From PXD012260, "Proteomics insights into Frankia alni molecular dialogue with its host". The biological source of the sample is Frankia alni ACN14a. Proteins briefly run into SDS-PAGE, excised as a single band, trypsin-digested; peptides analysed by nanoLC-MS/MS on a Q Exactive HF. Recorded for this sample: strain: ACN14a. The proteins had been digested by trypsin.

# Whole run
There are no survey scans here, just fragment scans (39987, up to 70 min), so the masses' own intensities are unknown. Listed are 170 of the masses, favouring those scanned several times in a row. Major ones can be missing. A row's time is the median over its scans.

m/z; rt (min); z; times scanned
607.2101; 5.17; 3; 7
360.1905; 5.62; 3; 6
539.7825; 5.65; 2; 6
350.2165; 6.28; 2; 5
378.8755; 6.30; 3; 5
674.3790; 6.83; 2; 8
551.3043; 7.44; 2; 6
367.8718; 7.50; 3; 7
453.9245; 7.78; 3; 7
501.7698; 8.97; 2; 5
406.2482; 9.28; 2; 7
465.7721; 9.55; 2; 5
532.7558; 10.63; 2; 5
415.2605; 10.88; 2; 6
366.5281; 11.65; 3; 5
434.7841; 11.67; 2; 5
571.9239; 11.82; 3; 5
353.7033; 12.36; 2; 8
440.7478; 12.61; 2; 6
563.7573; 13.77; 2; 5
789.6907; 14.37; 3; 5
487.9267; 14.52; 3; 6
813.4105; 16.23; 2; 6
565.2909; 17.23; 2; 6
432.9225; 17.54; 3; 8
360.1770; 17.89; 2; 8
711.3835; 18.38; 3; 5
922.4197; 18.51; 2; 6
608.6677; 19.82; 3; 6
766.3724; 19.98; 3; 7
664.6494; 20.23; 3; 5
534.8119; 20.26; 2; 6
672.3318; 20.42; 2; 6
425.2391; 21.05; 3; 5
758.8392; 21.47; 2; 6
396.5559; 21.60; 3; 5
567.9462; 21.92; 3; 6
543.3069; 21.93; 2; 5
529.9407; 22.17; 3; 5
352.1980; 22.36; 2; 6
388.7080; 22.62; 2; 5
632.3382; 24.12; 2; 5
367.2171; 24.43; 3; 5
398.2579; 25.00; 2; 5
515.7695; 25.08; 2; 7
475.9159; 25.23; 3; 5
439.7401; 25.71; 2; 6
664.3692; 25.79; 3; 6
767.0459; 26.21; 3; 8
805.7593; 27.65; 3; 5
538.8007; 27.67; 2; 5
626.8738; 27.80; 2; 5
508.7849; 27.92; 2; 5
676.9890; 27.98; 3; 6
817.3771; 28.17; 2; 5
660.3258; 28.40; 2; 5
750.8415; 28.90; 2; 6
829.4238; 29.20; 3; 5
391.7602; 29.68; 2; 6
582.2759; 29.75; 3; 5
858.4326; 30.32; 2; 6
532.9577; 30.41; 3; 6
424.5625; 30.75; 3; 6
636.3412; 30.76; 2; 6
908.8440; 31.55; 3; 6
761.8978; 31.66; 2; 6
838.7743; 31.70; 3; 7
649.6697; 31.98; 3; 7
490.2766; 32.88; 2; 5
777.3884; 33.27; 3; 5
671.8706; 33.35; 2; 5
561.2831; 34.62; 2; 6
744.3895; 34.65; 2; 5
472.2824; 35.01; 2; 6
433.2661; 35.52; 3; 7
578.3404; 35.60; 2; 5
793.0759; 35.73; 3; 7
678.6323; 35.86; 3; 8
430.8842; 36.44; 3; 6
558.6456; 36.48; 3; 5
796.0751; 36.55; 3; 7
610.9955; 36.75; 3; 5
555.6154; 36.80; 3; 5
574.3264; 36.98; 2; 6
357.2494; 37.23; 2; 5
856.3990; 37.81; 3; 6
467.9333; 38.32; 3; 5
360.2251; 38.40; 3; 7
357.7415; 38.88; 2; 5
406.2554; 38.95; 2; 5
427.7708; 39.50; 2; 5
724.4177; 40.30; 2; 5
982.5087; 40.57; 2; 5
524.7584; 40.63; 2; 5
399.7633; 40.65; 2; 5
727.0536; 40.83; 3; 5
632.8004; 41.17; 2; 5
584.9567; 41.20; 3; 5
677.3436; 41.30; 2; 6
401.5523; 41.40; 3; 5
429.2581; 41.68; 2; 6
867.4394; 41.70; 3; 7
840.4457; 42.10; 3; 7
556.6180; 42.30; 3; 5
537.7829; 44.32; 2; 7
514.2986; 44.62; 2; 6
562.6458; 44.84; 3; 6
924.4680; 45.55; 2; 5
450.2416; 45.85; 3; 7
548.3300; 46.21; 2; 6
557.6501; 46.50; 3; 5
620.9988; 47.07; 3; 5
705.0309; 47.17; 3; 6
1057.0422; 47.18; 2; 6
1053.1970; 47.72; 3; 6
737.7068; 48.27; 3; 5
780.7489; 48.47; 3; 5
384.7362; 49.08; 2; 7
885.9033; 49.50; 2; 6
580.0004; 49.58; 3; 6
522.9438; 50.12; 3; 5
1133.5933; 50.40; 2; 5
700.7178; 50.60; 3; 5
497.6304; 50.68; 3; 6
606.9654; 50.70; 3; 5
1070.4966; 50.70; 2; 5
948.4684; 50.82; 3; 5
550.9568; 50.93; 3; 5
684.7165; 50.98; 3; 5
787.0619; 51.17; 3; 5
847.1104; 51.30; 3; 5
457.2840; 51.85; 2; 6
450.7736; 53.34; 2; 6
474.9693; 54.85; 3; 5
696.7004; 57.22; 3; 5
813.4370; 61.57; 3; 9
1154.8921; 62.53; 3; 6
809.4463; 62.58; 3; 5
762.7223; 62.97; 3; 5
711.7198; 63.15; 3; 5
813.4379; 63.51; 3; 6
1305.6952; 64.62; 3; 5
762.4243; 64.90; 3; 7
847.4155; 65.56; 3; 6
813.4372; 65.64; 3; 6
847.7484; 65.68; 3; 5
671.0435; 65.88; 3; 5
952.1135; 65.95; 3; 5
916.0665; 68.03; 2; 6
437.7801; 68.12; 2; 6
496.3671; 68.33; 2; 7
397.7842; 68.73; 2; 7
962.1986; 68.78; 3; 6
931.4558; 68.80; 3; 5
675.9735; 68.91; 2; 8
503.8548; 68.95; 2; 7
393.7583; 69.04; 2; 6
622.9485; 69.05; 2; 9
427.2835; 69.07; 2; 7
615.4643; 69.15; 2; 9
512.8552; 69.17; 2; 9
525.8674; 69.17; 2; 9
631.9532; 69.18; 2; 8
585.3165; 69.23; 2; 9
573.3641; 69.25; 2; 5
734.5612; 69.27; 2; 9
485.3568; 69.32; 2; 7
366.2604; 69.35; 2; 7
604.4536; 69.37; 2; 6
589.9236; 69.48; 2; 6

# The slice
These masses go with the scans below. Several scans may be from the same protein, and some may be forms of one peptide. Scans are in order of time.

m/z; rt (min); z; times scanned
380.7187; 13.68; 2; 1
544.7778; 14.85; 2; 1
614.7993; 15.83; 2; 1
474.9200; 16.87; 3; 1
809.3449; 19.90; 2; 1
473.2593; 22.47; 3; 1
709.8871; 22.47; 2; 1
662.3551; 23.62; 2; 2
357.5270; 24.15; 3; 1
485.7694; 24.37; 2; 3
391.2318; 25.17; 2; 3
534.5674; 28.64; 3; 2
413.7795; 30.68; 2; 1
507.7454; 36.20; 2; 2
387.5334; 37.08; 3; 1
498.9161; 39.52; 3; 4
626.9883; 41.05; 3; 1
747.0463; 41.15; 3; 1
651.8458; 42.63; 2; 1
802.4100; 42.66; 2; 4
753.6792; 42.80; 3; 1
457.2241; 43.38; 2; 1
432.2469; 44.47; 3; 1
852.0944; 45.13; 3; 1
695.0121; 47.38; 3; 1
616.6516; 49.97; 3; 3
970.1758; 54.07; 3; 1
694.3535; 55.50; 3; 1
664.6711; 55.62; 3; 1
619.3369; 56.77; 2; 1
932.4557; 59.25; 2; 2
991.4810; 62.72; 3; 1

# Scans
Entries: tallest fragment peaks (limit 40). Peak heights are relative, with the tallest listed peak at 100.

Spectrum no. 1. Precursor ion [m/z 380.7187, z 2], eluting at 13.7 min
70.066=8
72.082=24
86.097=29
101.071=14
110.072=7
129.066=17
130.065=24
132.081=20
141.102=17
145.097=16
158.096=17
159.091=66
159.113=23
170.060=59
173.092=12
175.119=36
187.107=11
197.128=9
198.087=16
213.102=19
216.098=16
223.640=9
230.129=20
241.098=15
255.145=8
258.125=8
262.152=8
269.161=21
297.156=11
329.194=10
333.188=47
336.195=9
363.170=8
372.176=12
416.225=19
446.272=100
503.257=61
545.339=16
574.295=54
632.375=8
First choice: AGSVIASR [99%]
Marked peaks: 72.082 imm V; 86.097 imm L/I; 101.071 a2; 129.066 b2; 175.119 y1; 198.087 b3-18; 216.098 b3; 223.640 y4(2+); 262.152 y2; 297.156 b4-18; 333.188 y3; 336.195 y7-18(2+); 446.272 y4; 545.339 y5; 632.375 y6
Another precursor seems to contribute: WASSGPR, 2+, precursor 380.69. Ions: 258.125 b2; 329.194 y3; 416.225 y4; 503.257 y5; 574.295 y6

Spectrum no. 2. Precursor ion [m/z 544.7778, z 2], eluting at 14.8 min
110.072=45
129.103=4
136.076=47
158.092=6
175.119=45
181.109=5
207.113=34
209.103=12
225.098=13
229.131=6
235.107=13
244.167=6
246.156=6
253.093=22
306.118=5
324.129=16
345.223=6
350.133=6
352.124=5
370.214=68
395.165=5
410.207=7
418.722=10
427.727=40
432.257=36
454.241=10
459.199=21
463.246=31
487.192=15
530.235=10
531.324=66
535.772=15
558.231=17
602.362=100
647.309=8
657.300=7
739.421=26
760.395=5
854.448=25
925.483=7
First choice: YADHAVSVAR [99%]
Marked peaks: 110.072 imm H; 136.076 imm Y; 158.092 y1-17; 175.119 y1; 181.109 internal HA-28; 207.113 a2; 209.103 internal HA; 225.098 internal DH-28; 229.131 y2-17; 235.107 b2; 246.156 y2; 253.093 internal DH; 324.129 internal ADH; 345.223 y3; 350.133 b3; 370.214 y7(2+); 395.165 internal ADHA; 418.722 y8-18(2+); 427.727 y8(2+); 432.257 y4; 454.241 y9-18(2+); 459.199 a4; 463.246 y9(2+); 487.192 b4; 530.235 a5; 531.324 y5; 535.772 p-18(2+); 558.231 b5; 602.362 y6; 657.300 b6; 739.421 y7; 854.448 y8; 925.483 y9

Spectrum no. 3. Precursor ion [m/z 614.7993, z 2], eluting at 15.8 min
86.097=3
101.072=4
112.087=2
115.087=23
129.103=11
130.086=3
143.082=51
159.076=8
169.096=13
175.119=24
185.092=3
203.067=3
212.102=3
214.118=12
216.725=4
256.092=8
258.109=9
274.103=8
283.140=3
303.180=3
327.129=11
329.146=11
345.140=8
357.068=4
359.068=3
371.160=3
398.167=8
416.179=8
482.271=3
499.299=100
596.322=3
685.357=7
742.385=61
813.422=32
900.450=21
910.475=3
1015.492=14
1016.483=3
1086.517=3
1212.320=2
First choice: AAADSAGADPVQR [99%]
Marked peaks: 101.072 imm Q; 112.087 imm R-17; 115.087 a2; 143.082 b2; 159.076 internal SA; 175.119 y1; 203.067 internal DS; 214.118 b3; 256.092 internal ADS-18; 258.109 internal AAD; 274.103 internal ADS; 303.180 y2; 329.146 b4; 345.140 internal AADS; 398.167 b5-18; 416.179 b5; 482.271 y4-17; 499.299 y4; 685.357 y6; 742.385 y7; 813.422 y8; 900.450 y9; 1086.517 y11

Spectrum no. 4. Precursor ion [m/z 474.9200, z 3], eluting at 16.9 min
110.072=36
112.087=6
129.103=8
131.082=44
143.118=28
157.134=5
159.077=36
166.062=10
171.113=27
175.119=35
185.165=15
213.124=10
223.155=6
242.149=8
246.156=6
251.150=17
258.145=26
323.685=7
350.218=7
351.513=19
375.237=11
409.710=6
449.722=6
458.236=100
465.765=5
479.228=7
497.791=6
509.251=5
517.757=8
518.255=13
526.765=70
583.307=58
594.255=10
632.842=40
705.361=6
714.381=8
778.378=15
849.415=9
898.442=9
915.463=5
First choice: SAVIHPGDRDLSR [99%]
Marked peaks: 110.072 imm H; 112.087 imm R-17; 131.082 a2; 143.118 internal AV-28; 159.077 b2; 171.113 internal AV; 175.119 y1; 223.155 internal IH-28; 251.150 internal IH; 258.145 b3; 323.685 y5(2+); 350.218 internal VIH; 375.237 y3; 409.710 y7(2+); 449.722 y8-17(2+); 458.236 y8(2+); 517.757 y9-18(2+); 518.255 y9-17(2+); 526.765 y9(2+); 583.307 y10(2+); 632.842 y11(2+); 898.442 y8-17; 915.463 y8

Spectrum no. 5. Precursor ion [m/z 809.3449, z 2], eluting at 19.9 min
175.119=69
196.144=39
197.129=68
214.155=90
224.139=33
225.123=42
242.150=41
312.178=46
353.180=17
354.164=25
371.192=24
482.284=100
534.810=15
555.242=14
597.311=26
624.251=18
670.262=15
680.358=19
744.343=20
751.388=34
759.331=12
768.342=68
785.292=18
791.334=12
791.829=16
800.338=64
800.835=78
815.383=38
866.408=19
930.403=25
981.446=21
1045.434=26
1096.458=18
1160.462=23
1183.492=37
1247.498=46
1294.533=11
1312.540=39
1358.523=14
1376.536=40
First choice: QLESDDDAM[Oxidation]DGLHR [99%]
Marked peaks: 175.119 y1; 214.155 a2; 224.139 b2-18; 225.123 b2-17; 242.150 b2; 312.178 y2; 353.180 b3-18; 354.164 b3-17; 371.192 b3; 482.284 y4; 555.242 b5-18; 597.311 y5; 624.251 y11(2+); 670.262 b6-18; 744.343 y6; 751.388 y7-64; 785.292 b7-18; 800.338 p-18(2+); 800.835 p-17(2+); 815.383 y7; 866.408 y8-64; 930.403 y8; 1045.434 y9; 1096.458 y10-64; 1160.462 y10; 1183.492 y11-64; 1247.498 y11; 1312.540 y12-64; 1358.523 y12-18; 1376.536 y12

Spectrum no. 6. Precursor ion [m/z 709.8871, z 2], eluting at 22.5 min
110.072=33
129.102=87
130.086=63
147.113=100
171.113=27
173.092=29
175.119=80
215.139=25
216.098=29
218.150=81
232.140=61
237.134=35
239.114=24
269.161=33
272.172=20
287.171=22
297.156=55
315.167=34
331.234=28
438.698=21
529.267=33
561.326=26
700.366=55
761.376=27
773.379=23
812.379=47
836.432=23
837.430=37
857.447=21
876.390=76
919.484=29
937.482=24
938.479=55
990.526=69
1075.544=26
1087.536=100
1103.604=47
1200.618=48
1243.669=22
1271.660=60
First choice: AGSVIASRDTELAK as its M+1 isotope [99%]
Marked peaks: 129.102 y1-18; 130.086 y1-17; 147.113 y1; 216.098 b3; 218.150 y2; 287.171 a4; 297.156 b4-18; 315.167 b4; 331.234 y3; 561.326 y5; 857.447 b9; 919.484 y8; 990.526 y9; 1087.536 b11; 1103.604 y10; 1200.618 b12; 1243.669 a13; 1271.660 b13

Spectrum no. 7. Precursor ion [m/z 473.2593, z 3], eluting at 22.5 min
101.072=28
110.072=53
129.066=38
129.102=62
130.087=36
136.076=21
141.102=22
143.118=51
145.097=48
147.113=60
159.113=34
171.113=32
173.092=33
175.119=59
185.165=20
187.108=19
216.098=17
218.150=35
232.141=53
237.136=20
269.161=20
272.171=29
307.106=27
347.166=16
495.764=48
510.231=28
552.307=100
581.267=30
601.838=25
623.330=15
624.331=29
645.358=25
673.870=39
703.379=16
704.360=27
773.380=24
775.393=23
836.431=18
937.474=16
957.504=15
Relative to scan 1, the neutral mass is about 657.33 Da heavier. Shared peaks include scan 1's b2 and b3. Moved by the same mass, divided by the ion's charge: scan 1's y4(2+) to 552.307 (y10(2+) here).
First choice: AGSVIASRDTELAK [99%]
Marked peaks: 101.072 a2; 129.066 b2; 129.102 y1-18; 130.087 y1-17; 147.113 y1; 216.098 b3; 218.150 y2; 495.764 y9(2+); 552.307 y10(2+); 601.838 y11(2+); 645.358 y12(2+); 673.870 y13(2+)
Another precursor seems to contribute: VAATHTAALAYDGR, 3+, precursor 472.91. Ions: 171.113 b2; 175.119 y1; 232.141 y2; 347.166 y3; 510.231 y4; 581.267 y5; 836.431 y8; 937.474 y9

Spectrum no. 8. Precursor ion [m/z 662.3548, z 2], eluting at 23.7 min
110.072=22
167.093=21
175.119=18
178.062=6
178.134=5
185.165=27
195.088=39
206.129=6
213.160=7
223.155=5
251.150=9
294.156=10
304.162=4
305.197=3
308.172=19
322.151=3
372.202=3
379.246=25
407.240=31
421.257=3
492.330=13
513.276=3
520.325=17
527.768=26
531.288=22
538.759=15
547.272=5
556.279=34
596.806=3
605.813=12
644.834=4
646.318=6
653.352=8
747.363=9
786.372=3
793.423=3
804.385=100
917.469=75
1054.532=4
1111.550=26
First choice: LVGHLGTDQVER [99%]
Marked peaks: 110.072 imm H; 167.093 internal GH-28; 175.119 y1; 185.165 a2; 195.088 internal GH; 213.160 b2; 223.155 internal HL-28; 251.150 internal HL; 294.156 internal VGH; 304.162 y2; 308.172 internal GHL; 379.246 a4; 407.240 b4; 492.330 a5; 513.276 y4-18; 520.325 b5; 527.768 y9(2+); 531.288 y4; 547.272 y10-18(2+); 556.279 y10(2+); 596.806 y11-18(2+); 605.813 y11(2+); 646.318 y5; 653.352 p-18(2+); 747.363 y6; 786.372 y7-18; 793.423 b8; 804.385 y7; 917.469 y8; 1054.532 y9; 1111.550 y10

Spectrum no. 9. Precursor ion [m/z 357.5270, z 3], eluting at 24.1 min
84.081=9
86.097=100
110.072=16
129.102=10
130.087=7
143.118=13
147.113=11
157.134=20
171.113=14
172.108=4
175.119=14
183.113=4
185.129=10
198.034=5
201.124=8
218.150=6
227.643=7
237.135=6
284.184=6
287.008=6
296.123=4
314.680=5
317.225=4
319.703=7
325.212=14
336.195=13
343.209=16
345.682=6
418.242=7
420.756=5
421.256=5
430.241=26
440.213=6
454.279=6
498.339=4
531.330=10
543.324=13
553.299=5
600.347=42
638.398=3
First choice: M[Oxidation]GDLALHVAK [99%]
Marked peaks: 84.081 imm K-17; 86.097 imm L/I; 110.072 imm H; 129.102 y1-18; 130.087 y1-17; 147.113 y1; 201.124 y2-17; 218.150 y2; 227.643 y4(2+); 284.184 y5(2+); 319.703 y6(2+); 336.195 p-64(3+); 421.256 internal ALHV; 440.213 b5-64; 454.279 y4; 553.299 b6-64; 638.398 y6

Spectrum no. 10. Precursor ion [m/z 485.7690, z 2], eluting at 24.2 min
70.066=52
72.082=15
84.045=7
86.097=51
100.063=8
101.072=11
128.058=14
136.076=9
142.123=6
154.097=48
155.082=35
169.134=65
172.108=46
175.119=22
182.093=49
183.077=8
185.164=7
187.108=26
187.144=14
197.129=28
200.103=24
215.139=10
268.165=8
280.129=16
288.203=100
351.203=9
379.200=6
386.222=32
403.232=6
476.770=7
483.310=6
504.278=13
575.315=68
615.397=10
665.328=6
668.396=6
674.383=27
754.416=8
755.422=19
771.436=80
First choice: QAPVATDLR [99%]
Marked peaks: 70.066 imm P; 72.082 imm V; 84.045 imm Q-17; 86.097 imm L/I; 101.072 a1; 169.134 internal PV-28; 172.108 a2; 175.119 y1; 182.093 b2-18; 183.077 b2-17; 197.129 internal PV; 200.103 b2; 268.165 internal APV; 280.129 b3-17; 288.203 y2; 379.200 b4-17; 386.222 y7(2+); 403.232 y3; 504.278 y4; 575.315 y5; 665.328 b7-18; 674.383 y6; 754.416 y7-17; 771.436 y7

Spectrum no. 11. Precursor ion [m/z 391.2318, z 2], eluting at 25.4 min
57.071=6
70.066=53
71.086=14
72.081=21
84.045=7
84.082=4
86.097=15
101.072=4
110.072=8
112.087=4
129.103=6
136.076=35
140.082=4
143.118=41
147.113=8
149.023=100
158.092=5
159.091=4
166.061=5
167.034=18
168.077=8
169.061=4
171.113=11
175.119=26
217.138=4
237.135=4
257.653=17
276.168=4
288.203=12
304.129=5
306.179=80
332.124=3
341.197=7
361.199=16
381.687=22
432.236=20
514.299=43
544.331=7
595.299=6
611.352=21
First choice: AVPPELR [90%]
Marked peaks: 70.066 imm P; 72.081 imm V; 84.045 imm E-18; 86.097 imm L/I; 112.087 imm R-17; 143.118 a2; 158.092 y1-17; 171.113 b2; 175.119 y1; 257.653 y4(2+); 288.203 y2; 306.179 y5(2+); 514.299 y4; 611.352 y5

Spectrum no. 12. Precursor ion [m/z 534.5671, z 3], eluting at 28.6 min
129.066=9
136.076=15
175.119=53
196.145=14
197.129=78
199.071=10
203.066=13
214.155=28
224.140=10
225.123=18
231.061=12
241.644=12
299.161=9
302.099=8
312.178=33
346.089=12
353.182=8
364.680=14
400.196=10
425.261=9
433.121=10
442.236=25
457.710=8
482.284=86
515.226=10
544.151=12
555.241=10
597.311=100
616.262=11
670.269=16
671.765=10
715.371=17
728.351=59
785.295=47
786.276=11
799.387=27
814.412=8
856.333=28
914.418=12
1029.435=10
Compared with scan 5, the neutral mass is about 16.00 Da lighter. Shared peaks include scan 5's y1, y2, y4 and y5. Shifted by that mass, divided by the ion's charge: that scan's y6 to 728.351, y7 to 799.387, y8 to 914.418, y9 to 1029.435, y11(2+) to 616.262.
First choice: QLESDDDAMDGLHR [99%]
Marked peaks: 175.119 y1; 203.066 internal SD; 214.155 a2; 224.140 b2-18; 225.123 b2-17; 231.061 internal DD; 241.644 y4(2+); 299.161 y5(2+); 302.099 internal DDA; 312.178 y2; 346.089 internal DDD; 353.182 b3-18; 364.680 y6(2+); 400.196 y7(2+); 425.261 y3; 433.121 internal SDDD; 457.710 y8(2+); 482.284 y4; 515.226 y9(2+); 555.241 b5-18; 597.311 y5; 616.262 y11(2+); 670.269 b6-18; 671.765 y12-18(2+); 728.351 y6; 785.295 b7-18; 786.276 b7-17; 799.387 y7; 856.333 b8-18; 914.418 y8; 1029.435 y9

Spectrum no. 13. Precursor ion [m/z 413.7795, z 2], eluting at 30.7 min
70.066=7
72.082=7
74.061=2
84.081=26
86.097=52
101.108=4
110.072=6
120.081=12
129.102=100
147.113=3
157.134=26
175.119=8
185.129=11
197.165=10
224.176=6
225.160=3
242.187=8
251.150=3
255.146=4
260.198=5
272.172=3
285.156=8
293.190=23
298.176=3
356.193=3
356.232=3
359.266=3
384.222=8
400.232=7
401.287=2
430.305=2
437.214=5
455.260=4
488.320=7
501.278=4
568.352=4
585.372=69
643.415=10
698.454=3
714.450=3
First choice: KLPSLLR [99%]
Marked peaks: 70.066 imm P; 84.081 imm K-17; 86.097 imm L/I; 101.108 a1; 175.119 y1; 224.176 b2-18; 225.160 b2-17; 242.187 b2; 293.190 y5(2+); 298.176 internal LPS; 401.287 y3; 488.320 y4; 585.372 y5; 698.454 y6
Another precursor seems to contribute: LAGGVAVIK, 2+, precursor 414.27. Ions: 147.113 y1; 185.129 b2; 260.198 y2; 359.266 y3; 430.305 y4; 643.415 y7; 714.450 y8

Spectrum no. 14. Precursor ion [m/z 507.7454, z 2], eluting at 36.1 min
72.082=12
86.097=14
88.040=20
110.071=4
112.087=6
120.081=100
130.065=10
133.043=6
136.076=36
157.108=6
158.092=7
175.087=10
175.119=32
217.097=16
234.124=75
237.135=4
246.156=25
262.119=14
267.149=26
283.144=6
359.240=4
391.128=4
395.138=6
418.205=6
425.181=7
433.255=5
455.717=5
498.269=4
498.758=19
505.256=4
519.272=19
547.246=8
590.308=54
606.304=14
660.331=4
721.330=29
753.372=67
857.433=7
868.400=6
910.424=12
First choice: NFYAC[Carbamidomethyl]IAR [99%]
Marked peaks: 86.097 imm L/I; 112.087 imm R-17; 120.081 imm F; 133.043 imm C(cam); 136.076 imm Y; 157.108 y1-18; 158.092 y1-17; 175.119 y1; 234.124 a2; 246.156 y2; 262.119 b2; 359.240 y3; 395.138 internal YAC[Carbamidomethyl]; 425.181 b3; 519.272 y4; 590.308 y5; 753.372 y6
Another precursor seems to contribute: FFDTAMQR, 2+, precursor 508.24. Ions: 505.256 y4; 606.304 y5; 721.330 y6; 868.400 y7

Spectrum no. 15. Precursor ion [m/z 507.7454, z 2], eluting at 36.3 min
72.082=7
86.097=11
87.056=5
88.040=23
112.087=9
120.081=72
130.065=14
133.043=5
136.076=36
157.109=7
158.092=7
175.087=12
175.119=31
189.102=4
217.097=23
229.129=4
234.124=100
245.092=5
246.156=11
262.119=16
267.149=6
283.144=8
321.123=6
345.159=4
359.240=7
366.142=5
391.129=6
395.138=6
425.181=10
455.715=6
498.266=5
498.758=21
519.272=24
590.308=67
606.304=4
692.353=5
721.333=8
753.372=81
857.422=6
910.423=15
Same precursor as scan 14 and at about the same time. Shared peaks include scan 14's b2, b3, y1, y2, y3, y4, y5 and y6.
First choice: NFYAC[Carbamidomethyl]IAR [99%]
Marked peaks: 86.097 imm L/I; 87.056 a1; 112.087 imm R-17; 120.081 imm F; 133.043 imm C(cam); 136.076 imm Y; 157.109 y1-18; 158.092 y1-17; 175.119 y1; 229.129 y2-17; 234.124 a2; 245.092 b2-17; 246.156 y2; 262.119 b2; 345.159 internal AC[Carbamidomethyl]I; 359.240 y3; 395.138 internal YAC[Carbamidomethyl]; 425.181 b3; 519.272 y4; 590.308 y5; 753.372 y6

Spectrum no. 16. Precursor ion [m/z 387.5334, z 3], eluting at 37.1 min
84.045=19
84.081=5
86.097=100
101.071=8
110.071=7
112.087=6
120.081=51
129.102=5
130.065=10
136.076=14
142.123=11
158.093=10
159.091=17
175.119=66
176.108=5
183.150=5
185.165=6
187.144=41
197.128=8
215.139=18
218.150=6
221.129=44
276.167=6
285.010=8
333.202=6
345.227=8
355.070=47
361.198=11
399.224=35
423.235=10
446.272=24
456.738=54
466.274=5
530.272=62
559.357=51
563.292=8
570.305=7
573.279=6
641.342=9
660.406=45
First choice: TFDRAFFTR [99%]
Marked peaks: 112.087 imm R-17; 120.081 imm F; 158.093 y1-17; 175.119 y1; 221.129 a2; 276.167 y2; 399.224 y6(2+); 423.235 y3; 456.738 y7(2+); 530.272 y8(2+); 570.305 y4; 573.279 b5-18; 641.342 y5
Another precursor seems to contribute: ITLTGLR, 2+, precursor 387.25. Ions: 215.139 b2; 345.227 y3; 446.272 y4; 559.357 y5; 660.406 y6

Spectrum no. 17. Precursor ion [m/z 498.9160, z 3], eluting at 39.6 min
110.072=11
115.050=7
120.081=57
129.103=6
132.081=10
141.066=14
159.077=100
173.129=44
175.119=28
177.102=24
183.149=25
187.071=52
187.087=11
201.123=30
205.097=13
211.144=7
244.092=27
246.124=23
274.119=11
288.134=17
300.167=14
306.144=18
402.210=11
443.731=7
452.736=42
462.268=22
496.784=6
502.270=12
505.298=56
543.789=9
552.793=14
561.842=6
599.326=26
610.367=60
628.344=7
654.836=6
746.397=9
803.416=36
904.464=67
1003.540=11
First choice: DAGFTVTGFHSTVR [99%]
Marked peaks: 110.072 imm H; 120.081 imm F; 159.077 a2; 173.129 internal TV-28; 175.119 y1; 177.102 internal GF-28; 187.071 b2; 201.123 internal TV; 205.097 internal GF; 244.092 b3; 288.134 internal GFT-18; 300.167 y5(2+); 306.144 internal GFT; 402.210 y7(2+); 443.731 y8-18(2+); 452.736 y8(2+); 462.268 y4; 502.270 y9(2+); 543.789 y10-18(2+); 552.793 y10(2+); 599.326 y5; 654.836 y12(2+); 746.397 y6; 803.416 y7; 904.464 y8; 1003.540 y9

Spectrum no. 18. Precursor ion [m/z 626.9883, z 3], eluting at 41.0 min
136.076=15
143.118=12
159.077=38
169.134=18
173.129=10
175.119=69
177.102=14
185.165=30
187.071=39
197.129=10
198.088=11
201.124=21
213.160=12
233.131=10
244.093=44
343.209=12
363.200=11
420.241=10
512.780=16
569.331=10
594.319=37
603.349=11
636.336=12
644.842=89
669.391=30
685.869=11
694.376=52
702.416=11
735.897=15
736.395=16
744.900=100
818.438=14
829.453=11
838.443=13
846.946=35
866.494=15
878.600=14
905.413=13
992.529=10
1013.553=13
Relative to scan 17, the neutral mass is about 384.22 Da heavier. The peaks in common include that scan's b2, b3 and y1. Moved by the same mass, divided by the ion's charge: that scan's y7(2+) to 594.319 (y10(2+) here), y8(2+) to 644.842 (y11(2+) here), y9(2+) to 694.376 (y12(2+) here), y10(2+) to 744.900 (y13(2+) here), y12(2+) to 846.946 (y15(2+) here).
First choice: DAGFTVTGFHSTVRIDR [90%]
Marked peaks: 159.077 a2; 173.129 internal TV-28; 175.119 y1; 187.071 b2; 201.124 internal TV; 244.093 b3; 594.319 y10(2+); 644.842 y11(2+); 685.869 y12-17(2+); 694.376 y12(2+); 735.897 y13-18(2+); 736.395 y13-18(2+) M+1; 744.900 y13(2+); 818.438 y14(2+); 829.453 y7-17; 846.946 y15(2+)

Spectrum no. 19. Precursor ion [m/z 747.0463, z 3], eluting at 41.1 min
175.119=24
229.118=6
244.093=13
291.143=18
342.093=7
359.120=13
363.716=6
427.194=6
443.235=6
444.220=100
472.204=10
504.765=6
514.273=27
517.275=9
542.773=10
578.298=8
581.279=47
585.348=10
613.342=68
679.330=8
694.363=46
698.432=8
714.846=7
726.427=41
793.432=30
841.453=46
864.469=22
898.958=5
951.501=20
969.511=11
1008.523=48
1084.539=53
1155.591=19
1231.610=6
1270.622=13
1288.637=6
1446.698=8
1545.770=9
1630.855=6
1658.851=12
First choice: RGGTAAVLDQDFGSAVIHPGDR [99%]
Marked peaks: 175.119 y1; 229.118 internal LD; 244.093 internal DQ; 291.143 y5(2+); 359.120 internal DQD; 363.716 b8(2+); 427.194 y4-17; 443.235 b5; 444.220 y4; 472.204 internal LDQD; 504.765 y10(2+); 514.273 b6; 542.773 b11(2+); 578.298 y11(2+); 581.279 y5; 585.348 a7; 613.342 b7; 679.330 b14-18(2+); 694.363 y6; 698.432 a8; 714.846 b15-18(2+); 726.427 b8; 793.432 y7; 841.453 b9; 864.469 y8; 898.958 y17(2+); 951.501 y9; 969.511 b10; 1008.523 y10; 1084.539 b11; 1155.591 y11; 1231.610 b12; 1270.622 y12; 1288.637 b13; 1446.698 b15; 1545.770 b16; 1630.855 a17; 1658.851 b17

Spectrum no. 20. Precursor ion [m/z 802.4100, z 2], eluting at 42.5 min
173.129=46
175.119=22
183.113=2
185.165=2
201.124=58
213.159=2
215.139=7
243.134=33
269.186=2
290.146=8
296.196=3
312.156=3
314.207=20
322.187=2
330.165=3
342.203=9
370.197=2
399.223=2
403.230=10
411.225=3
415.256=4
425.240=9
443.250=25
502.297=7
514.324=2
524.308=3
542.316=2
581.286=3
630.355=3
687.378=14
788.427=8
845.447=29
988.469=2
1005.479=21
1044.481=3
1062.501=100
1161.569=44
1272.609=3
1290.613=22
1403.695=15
First choice: TVLEVGC[Carbamidomethyl]GTGQVLDR [99%]
Marked peaks: 173.129 a2; 175.119 y1; 183.113 b2-18; 185.165 internal VL-28; 201.124 b2; 213.159 internal VL; 215.139 internal LE-28; 243.134 internal LE; 290.146 y2; 296.196 b3-18; 314.207 b3; 342.203 internal VLE; 399.223 internal LEVG; 403.230 y3; 415.256 a4; 425.240 b4-18; 443.250 b4; 502.297 y4; 514.324 a5; 524.308 b5-18; 542.316 b5; 581.286 y11(2+); 630.355 y5; 687.378 y6; 788.427 y7; 845.447 y8; 1005.479 y9; 1044.481 y10-18; 1062.501 y10; 1161.569 y11; 1272.609 y12-18; 1290.613 y12; 1403.695 y13

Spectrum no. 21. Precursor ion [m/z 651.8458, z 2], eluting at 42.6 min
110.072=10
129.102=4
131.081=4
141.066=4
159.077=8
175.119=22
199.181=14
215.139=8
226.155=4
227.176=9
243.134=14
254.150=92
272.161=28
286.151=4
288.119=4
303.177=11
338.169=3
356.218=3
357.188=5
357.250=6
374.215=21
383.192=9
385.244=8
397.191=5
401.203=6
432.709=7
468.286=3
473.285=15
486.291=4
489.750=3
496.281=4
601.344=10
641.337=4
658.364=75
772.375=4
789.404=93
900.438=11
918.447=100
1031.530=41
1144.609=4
First choice: GTLLEMGQVAQR [99%]
Marked peaks: 131.081 a2; 141.066 b2-18; 159.077 b2; 175.119 y1; 199.181 internal LL-28; 215.139 internal TL; 227.176 internal LL; 243.134 internal LE; 254.150 b3-18; 272.161 b3; 286.151 y2-17; 303.177 y2; 356.218 internal LLE; 357.188 y3-17; 357.250 a4; 374.215 y3; 385.244 b4; 473.285 y4; 496.281 b5-18; 601.344 y5; 641.337 y6-17; 658.364 y6; 772.375 y7-17; 789.404 y7; 900.438 y8-18; 918.447 y8; 1031.530 y9; 1144.609 y10

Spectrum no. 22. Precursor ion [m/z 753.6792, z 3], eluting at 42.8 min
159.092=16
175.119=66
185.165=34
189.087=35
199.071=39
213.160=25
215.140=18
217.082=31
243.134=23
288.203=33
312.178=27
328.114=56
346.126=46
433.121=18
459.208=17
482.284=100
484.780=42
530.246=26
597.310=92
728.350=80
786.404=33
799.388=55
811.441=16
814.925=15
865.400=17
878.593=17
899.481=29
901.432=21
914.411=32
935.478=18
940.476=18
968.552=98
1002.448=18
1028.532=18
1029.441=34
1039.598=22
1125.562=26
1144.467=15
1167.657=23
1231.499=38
Compared with scan 12, this peptide measures about 657.34 Da heavier. The peaks in common include scan 12's y1, y2, y4, y5, y6, y7, y8 and y9.
First choice: DTELAKQLESDDDAMDGLHR [99%]
Marked peaks: 175.119 y1; 189.087 a2; 199.071 b2-18; 215.140 internal EL-28; 217.082 b2; 243.134 internal EL; 312.178 y2; 328.114 b3-18; 346.126 b3; 433.121 internal SDDD; 459.208 b4; 482.284 y4; 530.246 b5; 597.310 y5; 728.350 y6; 786.404 b7; 799.388 y7; 865.400 y15(2+); 899.481 b8; 914.411 y8; 1028.532 b9; 1029.441 y9; 1144.467 y10; 1231.499 y11

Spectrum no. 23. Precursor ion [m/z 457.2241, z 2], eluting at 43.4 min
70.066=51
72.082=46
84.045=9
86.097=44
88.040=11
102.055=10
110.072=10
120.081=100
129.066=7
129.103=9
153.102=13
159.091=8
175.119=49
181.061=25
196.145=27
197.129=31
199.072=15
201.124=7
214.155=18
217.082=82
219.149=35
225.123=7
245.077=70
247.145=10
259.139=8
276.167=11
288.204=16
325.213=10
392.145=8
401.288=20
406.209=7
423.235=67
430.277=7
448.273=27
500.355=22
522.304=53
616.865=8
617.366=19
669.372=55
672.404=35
First choice: DEFVFTR [99%]
Marked peaks: 72.082 imm V; 84.045 imm E-18; 88.040 a1; 102.055 imm E; 120.081 imm F; 175.119 y1; 217.082 a2; 219.149 internal FV-28; 245.077 b2; 247.145 internal FV; 259.139 y2-17; 276.167 y2; 392.145 b3; 406.209 y3-17; 423.235 y3; 522.304 y4; 669.372 y5

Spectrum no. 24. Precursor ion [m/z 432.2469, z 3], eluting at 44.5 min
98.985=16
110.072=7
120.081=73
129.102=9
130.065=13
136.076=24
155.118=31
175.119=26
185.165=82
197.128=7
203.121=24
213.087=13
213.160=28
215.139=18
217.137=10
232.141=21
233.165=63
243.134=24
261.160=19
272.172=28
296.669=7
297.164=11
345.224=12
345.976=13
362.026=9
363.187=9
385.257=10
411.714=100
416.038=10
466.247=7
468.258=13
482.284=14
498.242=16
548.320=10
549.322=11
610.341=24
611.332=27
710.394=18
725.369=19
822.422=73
First choice: VLFLPDQHLGR [99%]
Marked peaks: 110.072 imm H; 120.081 imm F; 175.119 y1; 185.165 a2; 213.087 internal PD; 213.160 b2; 232.141 y2; 233.165 internal LF-28; 261.160 internal LF; 297.164 y5-17(2+); 345.224 y3; 363.187 y6(2+); 411.714 y7(2+); 468.258 y8(2+); 482.284 y4; 610.341 y5; 725.369 y6; 822.422 y7

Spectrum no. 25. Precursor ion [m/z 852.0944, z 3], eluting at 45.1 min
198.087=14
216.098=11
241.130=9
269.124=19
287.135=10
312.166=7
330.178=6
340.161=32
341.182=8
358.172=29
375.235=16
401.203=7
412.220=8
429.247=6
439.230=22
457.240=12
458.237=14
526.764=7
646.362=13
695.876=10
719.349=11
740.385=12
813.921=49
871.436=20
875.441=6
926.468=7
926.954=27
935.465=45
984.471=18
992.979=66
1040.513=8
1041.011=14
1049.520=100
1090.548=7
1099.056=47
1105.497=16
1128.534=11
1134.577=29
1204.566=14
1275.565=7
Compared with scan 4, the neutral mass is about 1131.52 Da heavier. Recurring here: scan 4's y3, y8(2+) and y9(2+).
First choice: GGTAAVLDQDFGSAVIHPGDRDLSR [99%]
Marked peaks: 198.087 b3-18; 216.098 b3; 269.124 b4-18; 287.135 b4; 330.178 a5; 340.161 b5-18; 358.172 b5; 375.235 y3; 429.247 a6; 439.230 b6-18; 457.240 b6; 458.237 y8(2+); 526.764 y9(2+); 646.362 y5; 740.385 y14(2+); 813.921 y15(2+); 871.436 y16(2+); 926.954 y17-17(2+); 935.465 y17(2+); 984.471 y18-17(2+); 992.979 y18(2+); 1040.513 y19-18(2+); 1041.011 y19-17(2+); 1049.520 y19(2+); 1090.548 y20-17(2+); 1099.056 y20(2+); 1134.577 y21(2+)

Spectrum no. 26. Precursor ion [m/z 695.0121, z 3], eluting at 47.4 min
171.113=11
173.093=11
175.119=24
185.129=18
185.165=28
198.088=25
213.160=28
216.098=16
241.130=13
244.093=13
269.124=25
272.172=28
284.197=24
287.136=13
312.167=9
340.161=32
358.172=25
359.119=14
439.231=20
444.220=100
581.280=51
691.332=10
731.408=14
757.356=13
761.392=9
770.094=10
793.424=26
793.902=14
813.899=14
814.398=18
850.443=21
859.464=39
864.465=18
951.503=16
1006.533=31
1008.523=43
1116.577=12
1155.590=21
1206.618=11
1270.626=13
Compared with scan 19, the neutral mass is about 156.10 Da lighter. Shared peaks include scan 19's y1, y4, y5, y8, y9, y10, y11 and y12. Moved by the same mass: scan 19's b5 to 287.136 (b4 here), b6 to 358.172 (b5 here).
First choice: GGTAAVLDQDFGSAVIHPGDR [99%]
Marked peaks: 171.113 internal AV; 173.093 internal TA; 175.119 y1; 185.165 internal VL-28; 198.088 b3-18; 213.160 internal VL; 216.098 b3; 244.093 internal DQ; 269.124 b4-18; 284.197 internal AVL; 287.136 b4; 340.161 b5-18; 358.172 b5; 359.119 internal DQD; 439.231 b6-18; 444.220 y4; 581.280 y5; 691.332 y13-17(2+); 757.356 y14(2+); 813.899 y15(2+); 814.398 y15(2+) M+1; 864.465 y8; 951.503 y9; 1008.523 y10; 1155.590 y11; 1270.626 y12
Another precursor seems to contribute: LAAEFGATDIVAGR, 2+, precursor 695.87. Ions: 185.129 b2; 731.408 y7; 859.464 y9; 1006.533 y10; 1206.618 y12

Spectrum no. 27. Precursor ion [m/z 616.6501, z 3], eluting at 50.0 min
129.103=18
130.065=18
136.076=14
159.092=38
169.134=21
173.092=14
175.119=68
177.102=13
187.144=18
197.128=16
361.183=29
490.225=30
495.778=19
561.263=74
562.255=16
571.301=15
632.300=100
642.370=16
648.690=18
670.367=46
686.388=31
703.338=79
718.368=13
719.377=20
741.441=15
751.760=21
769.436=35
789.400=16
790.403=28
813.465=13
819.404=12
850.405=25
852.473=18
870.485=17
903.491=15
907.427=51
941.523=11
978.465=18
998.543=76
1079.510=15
First choice: IRDWVVTAGFAAAEADR [99%]
Marked peaks: 159.092 imm W; 173.092 internal TA; 175.119 y1; 361.183 y3; 490.225 y4; 561.263 y5; 571.301 b4; 632.300 y6; 642.370 a5; 670.367 b5; 703.338 y7; 741.441 a6; 769.436 b6; 850.405 y8; 852.473 b7-18; 870.485 b7; 907.427 y9; 941.523 b8; 978.465 y10; 998.543 b9; 1079.510 y11

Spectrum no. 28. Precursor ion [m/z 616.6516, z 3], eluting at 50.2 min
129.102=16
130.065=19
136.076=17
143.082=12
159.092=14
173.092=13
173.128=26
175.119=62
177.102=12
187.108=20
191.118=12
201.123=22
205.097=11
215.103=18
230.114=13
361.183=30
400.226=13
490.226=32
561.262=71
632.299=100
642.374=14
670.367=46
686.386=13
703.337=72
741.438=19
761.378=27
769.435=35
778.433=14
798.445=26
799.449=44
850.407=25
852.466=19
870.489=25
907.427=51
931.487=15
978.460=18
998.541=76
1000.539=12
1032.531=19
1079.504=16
The same precursor as scan 27 and at about the same time. Recurring here: scan 27's y4, y5, y6, y7, y8, y9, y10 and y11.
First choice: IRDWVVTAGFAAAEADR [99%]
Marked peaks: 143.082 internal AA; 159.092 imm W; 173.092 internal TA; 173.128 internal VT-28; 175.119 y1; 177.102 internal GF-28; 201.123 internal VT; 205.097 internal GF; 230.114 internal TAG; 361.183 y3; 490.226 y4; 561.262 y5; 632.299 y6; 642.374 a5; 670.367 b5; 703.337 y7; 741.438 a6; 769.435 b6; 850.407 y8; 852.466 b7-18; 870.489 b7; 907.427 y9; 978.460 y10; 998.541 b9; 1079.504 y11

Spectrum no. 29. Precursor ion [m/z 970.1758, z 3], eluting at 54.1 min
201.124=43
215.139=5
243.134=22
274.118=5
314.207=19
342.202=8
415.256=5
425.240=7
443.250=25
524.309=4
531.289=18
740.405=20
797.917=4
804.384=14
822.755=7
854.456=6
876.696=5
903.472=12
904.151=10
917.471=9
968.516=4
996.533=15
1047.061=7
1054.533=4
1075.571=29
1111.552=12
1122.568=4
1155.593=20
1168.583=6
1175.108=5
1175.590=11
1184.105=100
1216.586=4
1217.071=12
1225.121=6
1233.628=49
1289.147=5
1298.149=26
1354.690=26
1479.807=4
Relative to scan 20, this peptide measures about 1304.70 Da heavier. The peaks in common include that scan's b2, b3 and b4. Shifted by that mass, divided by the ion's charge: that scan's y1 to 1479.807 (y13 here), y11(2+) to 1233.628 (y23(2+) here).
First choice: TVLEVGC[Carbamidomethyl]GTGQVLDRLVGHLGTDQVER [90%]
Marked peaks: 201.124 b2; 215.139 internal LE-28; 243.134 internal LE; 314.207 b3; 342.202 internal VLE; 415.256 a4; 425.240 b4-18; 443.250 b4; 524.309 b5-18; 531.289 y4; 740.405 y13(2+); 797.917 y14(2+); 804.384 y7; 854.456 y15(2+); 917.471 y8; 996.533 b19(2+); 1047.061 y19(2+); 1054.533 y9; 1075.571 y20(2+); 1111.552 y10; 1155.593 y21(2+); 1175.590 y22-17(2+); 1184.105 y22(2+); 1225.121 y23-17(2+); 1233.628 y23(2+); 1289.147 y24-18(2+); 1298.149 y24(2+); 1354.690 y25(2+); 1479.807 y13

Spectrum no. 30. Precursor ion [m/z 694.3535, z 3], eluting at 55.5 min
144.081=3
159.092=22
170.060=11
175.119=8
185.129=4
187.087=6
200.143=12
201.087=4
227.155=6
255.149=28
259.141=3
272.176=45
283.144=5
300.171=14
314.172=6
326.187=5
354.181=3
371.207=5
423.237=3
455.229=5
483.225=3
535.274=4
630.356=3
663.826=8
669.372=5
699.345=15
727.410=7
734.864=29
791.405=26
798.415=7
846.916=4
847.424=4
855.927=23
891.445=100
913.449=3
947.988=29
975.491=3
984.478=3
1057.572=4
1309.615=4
Relative to scan 23, this peptide measures about 1167.61 Da heavier. Recurring here: that scan's y1, y3 and y5.
First choice: WLAELAAGAERDEFVFTR [99%]
Marked peaks: 159.092 imm W; 175.119 y1; 185.129 internal LA; 201.087 internal AE; 259.141 y2-17; 272.176 a2; 300.171 b2; 314.172 internal LAE; 326.187 y5-18(2+); 371.207 b3; 423.237 y3; 535.274 y8(2+); 663.826 y11(2+); 669.372 y5; 699.345 y12(2+); 734.864 y13(2+); 791.405 y14(2+); 798.415 y6; 846.916 y15-18(2+); 847.424 y15-18(2+) M+1; 855.927 y15(2+); 891.445 y16(2+); 913.449 y7; 947.988 y17(2+); 1309.615 y11-17

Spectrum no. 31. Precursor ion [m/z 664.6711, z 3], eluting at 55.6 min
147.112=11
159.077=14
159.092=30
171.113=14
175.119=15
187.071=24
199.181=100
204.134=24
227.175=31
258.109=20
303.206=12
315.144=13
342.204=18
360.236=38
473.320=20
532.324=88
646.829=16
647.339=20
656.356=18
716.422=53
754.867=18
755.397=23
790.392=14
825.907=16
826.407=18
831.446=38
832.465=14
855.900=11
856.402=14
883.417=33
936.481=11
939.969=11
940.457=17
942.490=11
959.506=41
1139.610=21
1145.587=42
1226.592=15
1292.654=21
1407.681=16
First choice: ILDAATDFWQDGWIGRK [99%]
Marked peaks: 147.112 y1; 159.077 internal DA-28; 159.092 imm W; 171.113 internal IG; 187.071 internal DA; 199.181 a2; 227.175 b2; 258.109 internal DAA; 315.144 internal WQ; 342.204 b3; 360.236 y3; 473.320 y4; 646.829 y10(2+); 716.422 y6; 754.867 y12(2+); 790.392 y13(2+); 825.907 y14(2+); 826.407 y14(2+) M+1; 831.446 y7; 883.417 y15(2+); 939.969 y16(2+); 959.506 y8; 1145.587 y9; 1292.654 y10; 1407.681 y11

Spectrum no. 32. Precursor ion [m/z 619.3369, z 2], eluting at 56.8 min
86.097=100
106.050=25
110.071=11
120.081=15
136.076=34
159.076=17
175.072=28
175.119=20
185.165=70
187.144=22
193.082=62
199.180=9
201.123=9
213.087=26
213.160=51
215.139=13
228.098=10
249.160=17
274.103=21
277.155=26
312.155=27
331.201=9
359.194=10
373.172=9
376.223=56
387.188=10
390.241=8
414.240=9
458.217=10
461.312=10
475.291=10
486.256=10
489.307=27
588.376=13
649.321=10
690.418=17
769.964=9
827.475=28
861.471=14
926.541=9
First choice: VIYLVTGDIASS [99%]
Marked peaks: 86.097 imm L/I; 106.050 y1; 136.076 imm Y; 159.076 internal TG; 175.072 y2-18; 185.165 a2; 193.082 y2; 201.123 internal VT; 213.160 b2; 249.160 internal IY-28; 274.103 internal TGD; 277.155 internal IY; 359.194 y4-18; 373.172 internal VTGD; 376.223 b3; 387.188 internal TGDI; 390.241 internal IYL; 461.312 a4; 489.307 b4; 588.376 b5; 861.471 b8

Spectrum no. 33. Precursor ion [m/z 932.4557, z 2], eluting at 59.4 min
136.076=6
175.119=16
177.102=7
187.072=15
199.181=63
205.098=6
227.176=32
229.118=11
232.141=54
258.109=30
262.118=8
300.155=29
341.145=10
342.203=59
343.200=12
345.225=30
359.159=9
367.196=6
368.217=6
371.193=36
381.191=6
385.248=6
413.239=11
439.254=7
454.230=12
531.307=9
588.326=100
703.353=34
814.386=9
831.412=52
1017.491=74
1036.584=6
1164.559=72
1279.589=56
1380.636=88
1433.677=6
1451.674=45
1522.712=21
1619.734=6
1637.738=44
Against scan 31, the neutral mass is about 128.09 Da lighter. Recurring here: that scan's b2 and b3. Shifted by that mass: scan 31's y3 to 232.141 (y2 here), y4 to 345.225 (y3 here), y6 to 588.326 (y5 here), y7 to 703.353 (y6 here), y8 to 831.412 (y7 here).
First choice: ILDAATDFWQDGWIGR [99%]
Marked peaks: 175.119 y1; 187.072 internal DA; 199.181 a2; 227.176 b2; 229.118 internal LD; 232.141 y2; 258.109 internal DAA; 300.155 internal LDA; 342.203 b3; 345.225 y3; 359.159 internal DAAT; 371.193 internal LDAA; 385.248 a4; 413.239 b4; 531.307 y4; 588.326 y5; 703.353 y6; 814.386 y7-17; 831.412 y7; 1017.491 y8; 1164.559 y9; 1279.589 y10; 1380.636 y11; 1451.674 y12; 1522.712 y13; 1619.734 y14-18; 1637.738 y14

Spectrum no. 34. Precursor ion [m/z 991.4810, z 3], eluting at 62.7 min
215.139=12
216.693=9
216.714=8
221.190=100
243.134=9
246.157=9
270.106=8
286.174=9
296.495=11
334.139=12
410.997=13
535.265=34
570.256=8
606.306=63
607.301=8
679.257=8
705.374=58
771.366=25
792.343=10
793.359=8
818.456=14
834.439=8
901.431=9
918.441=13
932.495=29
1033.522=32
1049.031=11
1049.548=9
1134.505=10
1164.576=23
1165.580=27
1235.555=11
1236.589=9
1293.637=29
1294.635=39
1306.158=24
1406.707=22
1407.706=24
First choice: DAFTDELESINQSLIEMTNLVASAMAR as its M+3 isotope [90%] / DAFTDELESIN[Deamidated]QSLIEMTNLVASAMAR as its M+2 isotope [5%]
Marked peaks for the leading candidate: 215.139 internal EL-28; 243.134 internal EL; 246.157 y2; 334.139 b3; 535.265 y5; 606.306 y6; 679.257 b6; 705.374 y7; 792.343 b7; 818.456 y8; 932.495 y9; 1164.576 y11; 1165.580 y11 M+1; 1235.555 b11; 1293.637 y12; 1294.635 y12 M+1; 1406.707 y13; 1407.706 y13 M+1

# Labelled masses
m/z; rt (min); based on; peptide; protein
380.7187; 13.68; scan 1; AGSVIASR; phoU
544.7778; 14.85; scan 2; YADHAVSVAR; phoU
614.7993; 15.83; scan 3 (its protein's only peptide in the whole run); AAADSAGADPVQR; TetR Transcriptional regulator (Q0RJ19) (rests on one peptide)
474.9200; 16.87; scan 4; SAVIHPGDRDLSR; S-adenosylmethionine transferase (Q0RTX0)
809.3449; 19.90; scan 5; QLESDDDAM[Oxidation]DGLHR; phoU
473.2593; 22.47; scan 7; AGSVIASRDTELAK; phoU
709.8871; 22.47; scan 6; AGSVIASRDTELAK as its M+1 isotope; phoU
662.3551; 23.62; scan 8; LVGHLGTDQVER; S-adenosylmethionine transferase (Q0RTX0)
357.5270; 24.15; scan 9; M[Oxidation]GDLALHVAK; phoU
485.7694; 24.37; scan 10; QAPVATDLR; phoU
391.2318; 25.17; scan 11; AVPPELR; phoU
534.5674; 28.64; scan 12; QLESDDDAMDGLHR; phoU
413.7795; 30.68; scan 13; KLPSLLR; S-adenosylmethionine transferase (Q0RTX0)
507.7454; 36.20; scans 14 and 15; NFYAC[Carbamidomethyl]IAR; S-adenosylmethionine transferase (Q0RTX0)
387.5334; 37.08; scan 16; TFDRAFFTR; S-adenosylmethionine transferase (Q0RTX0)
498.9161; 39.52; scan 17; DAGFTVTGFHSTVR; S-adenosylmethionine transferase (Q0RTX0)
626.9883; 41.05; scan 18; DAGFTVTGFHSTVRIDR; S-adenosylmethionine transferase (Q0RTX0)
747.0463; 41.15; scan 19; RGGTAAVLDQDFGSAVIHPGDR; S-adenosylmethionine transferase (Q0RTX0)
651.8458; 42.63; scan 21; GTLLEMGQVAQR; phoU
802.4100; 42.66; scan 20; TVLEVGC[Carbamidomethyl]GTGQVLDR; S-adenosylmethionine transferase (Q0RTX0)
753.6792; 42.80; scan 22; DTELAKQLESDDDAMDGLHR; phoU
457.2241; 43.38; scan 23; DEFVFTR; S-adenosylmethionine transferase (Q0RTX0)
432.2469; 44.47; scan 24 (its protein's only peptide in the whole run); VLFLPDQHLGR; nadA (rests on one peptide)
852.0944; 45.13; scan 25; GGTAAVLDQDFGSAVIHPGDRDLSR; S-adenosylmethionine transferase (Q0RTX0)
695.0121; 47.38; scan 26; GGTAAVLDQDFGSAVIHPGDR; S-adenosylmethionine transferase (Q0RTX0)
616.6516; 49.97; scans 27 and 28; IRDWVVTAGFAAAEADR; S-adenosylmethionine transferase (Q0RTX0)
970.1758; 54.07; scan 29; TVLEVGC[Carbamidomethyl]GTGQVLDRLVGHLGTDQVER; S-adenosylmethionine transferase (Q0RTX0)
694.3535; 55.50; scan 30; WLAELAAGAERDEFVFTR; S-adenosylmethionine transferase (Q0RTX0)
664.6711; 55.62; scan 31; ILDAATDFWQDGWIGRK; S-adenosylmethionine transferase (Q0RTX0)
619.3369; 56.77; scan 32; VIYLVTGDIASS; phoU
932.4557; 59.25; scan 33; ILDAATDFWQDGWIGR; S-adenosylmethionine transferase (Q0RTX0)
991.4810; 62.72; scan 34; DAFTDELESINQSLIEMTNLVASAMAR as its M+3 isotope; phoU

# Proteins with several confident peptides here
- Scans 1, 2, 5, 6, 7, 9, 10, 11, 12, 21, 22, 32 and 34: 11 peptides of Phosphate-specific transport system accessory protein PhoU (phoU, Q0RS34). These scans cover residues 3-29, 70-78, 93-102, 112-130, 135-162, 193-202 and 204-215 of its 215 residues.
- Scans 4, 8, 13, 14, 15, 16, 17, 18, 19, 20, 23, 25, 26, 27, 28, 29, 30, 31 and 33: 17 peptides of S-adenosylmethionine transferase (FRAAL0300, Q0RTX0). These scans cover residues 54-80, 146-171 and 173-264 of its 267 residues.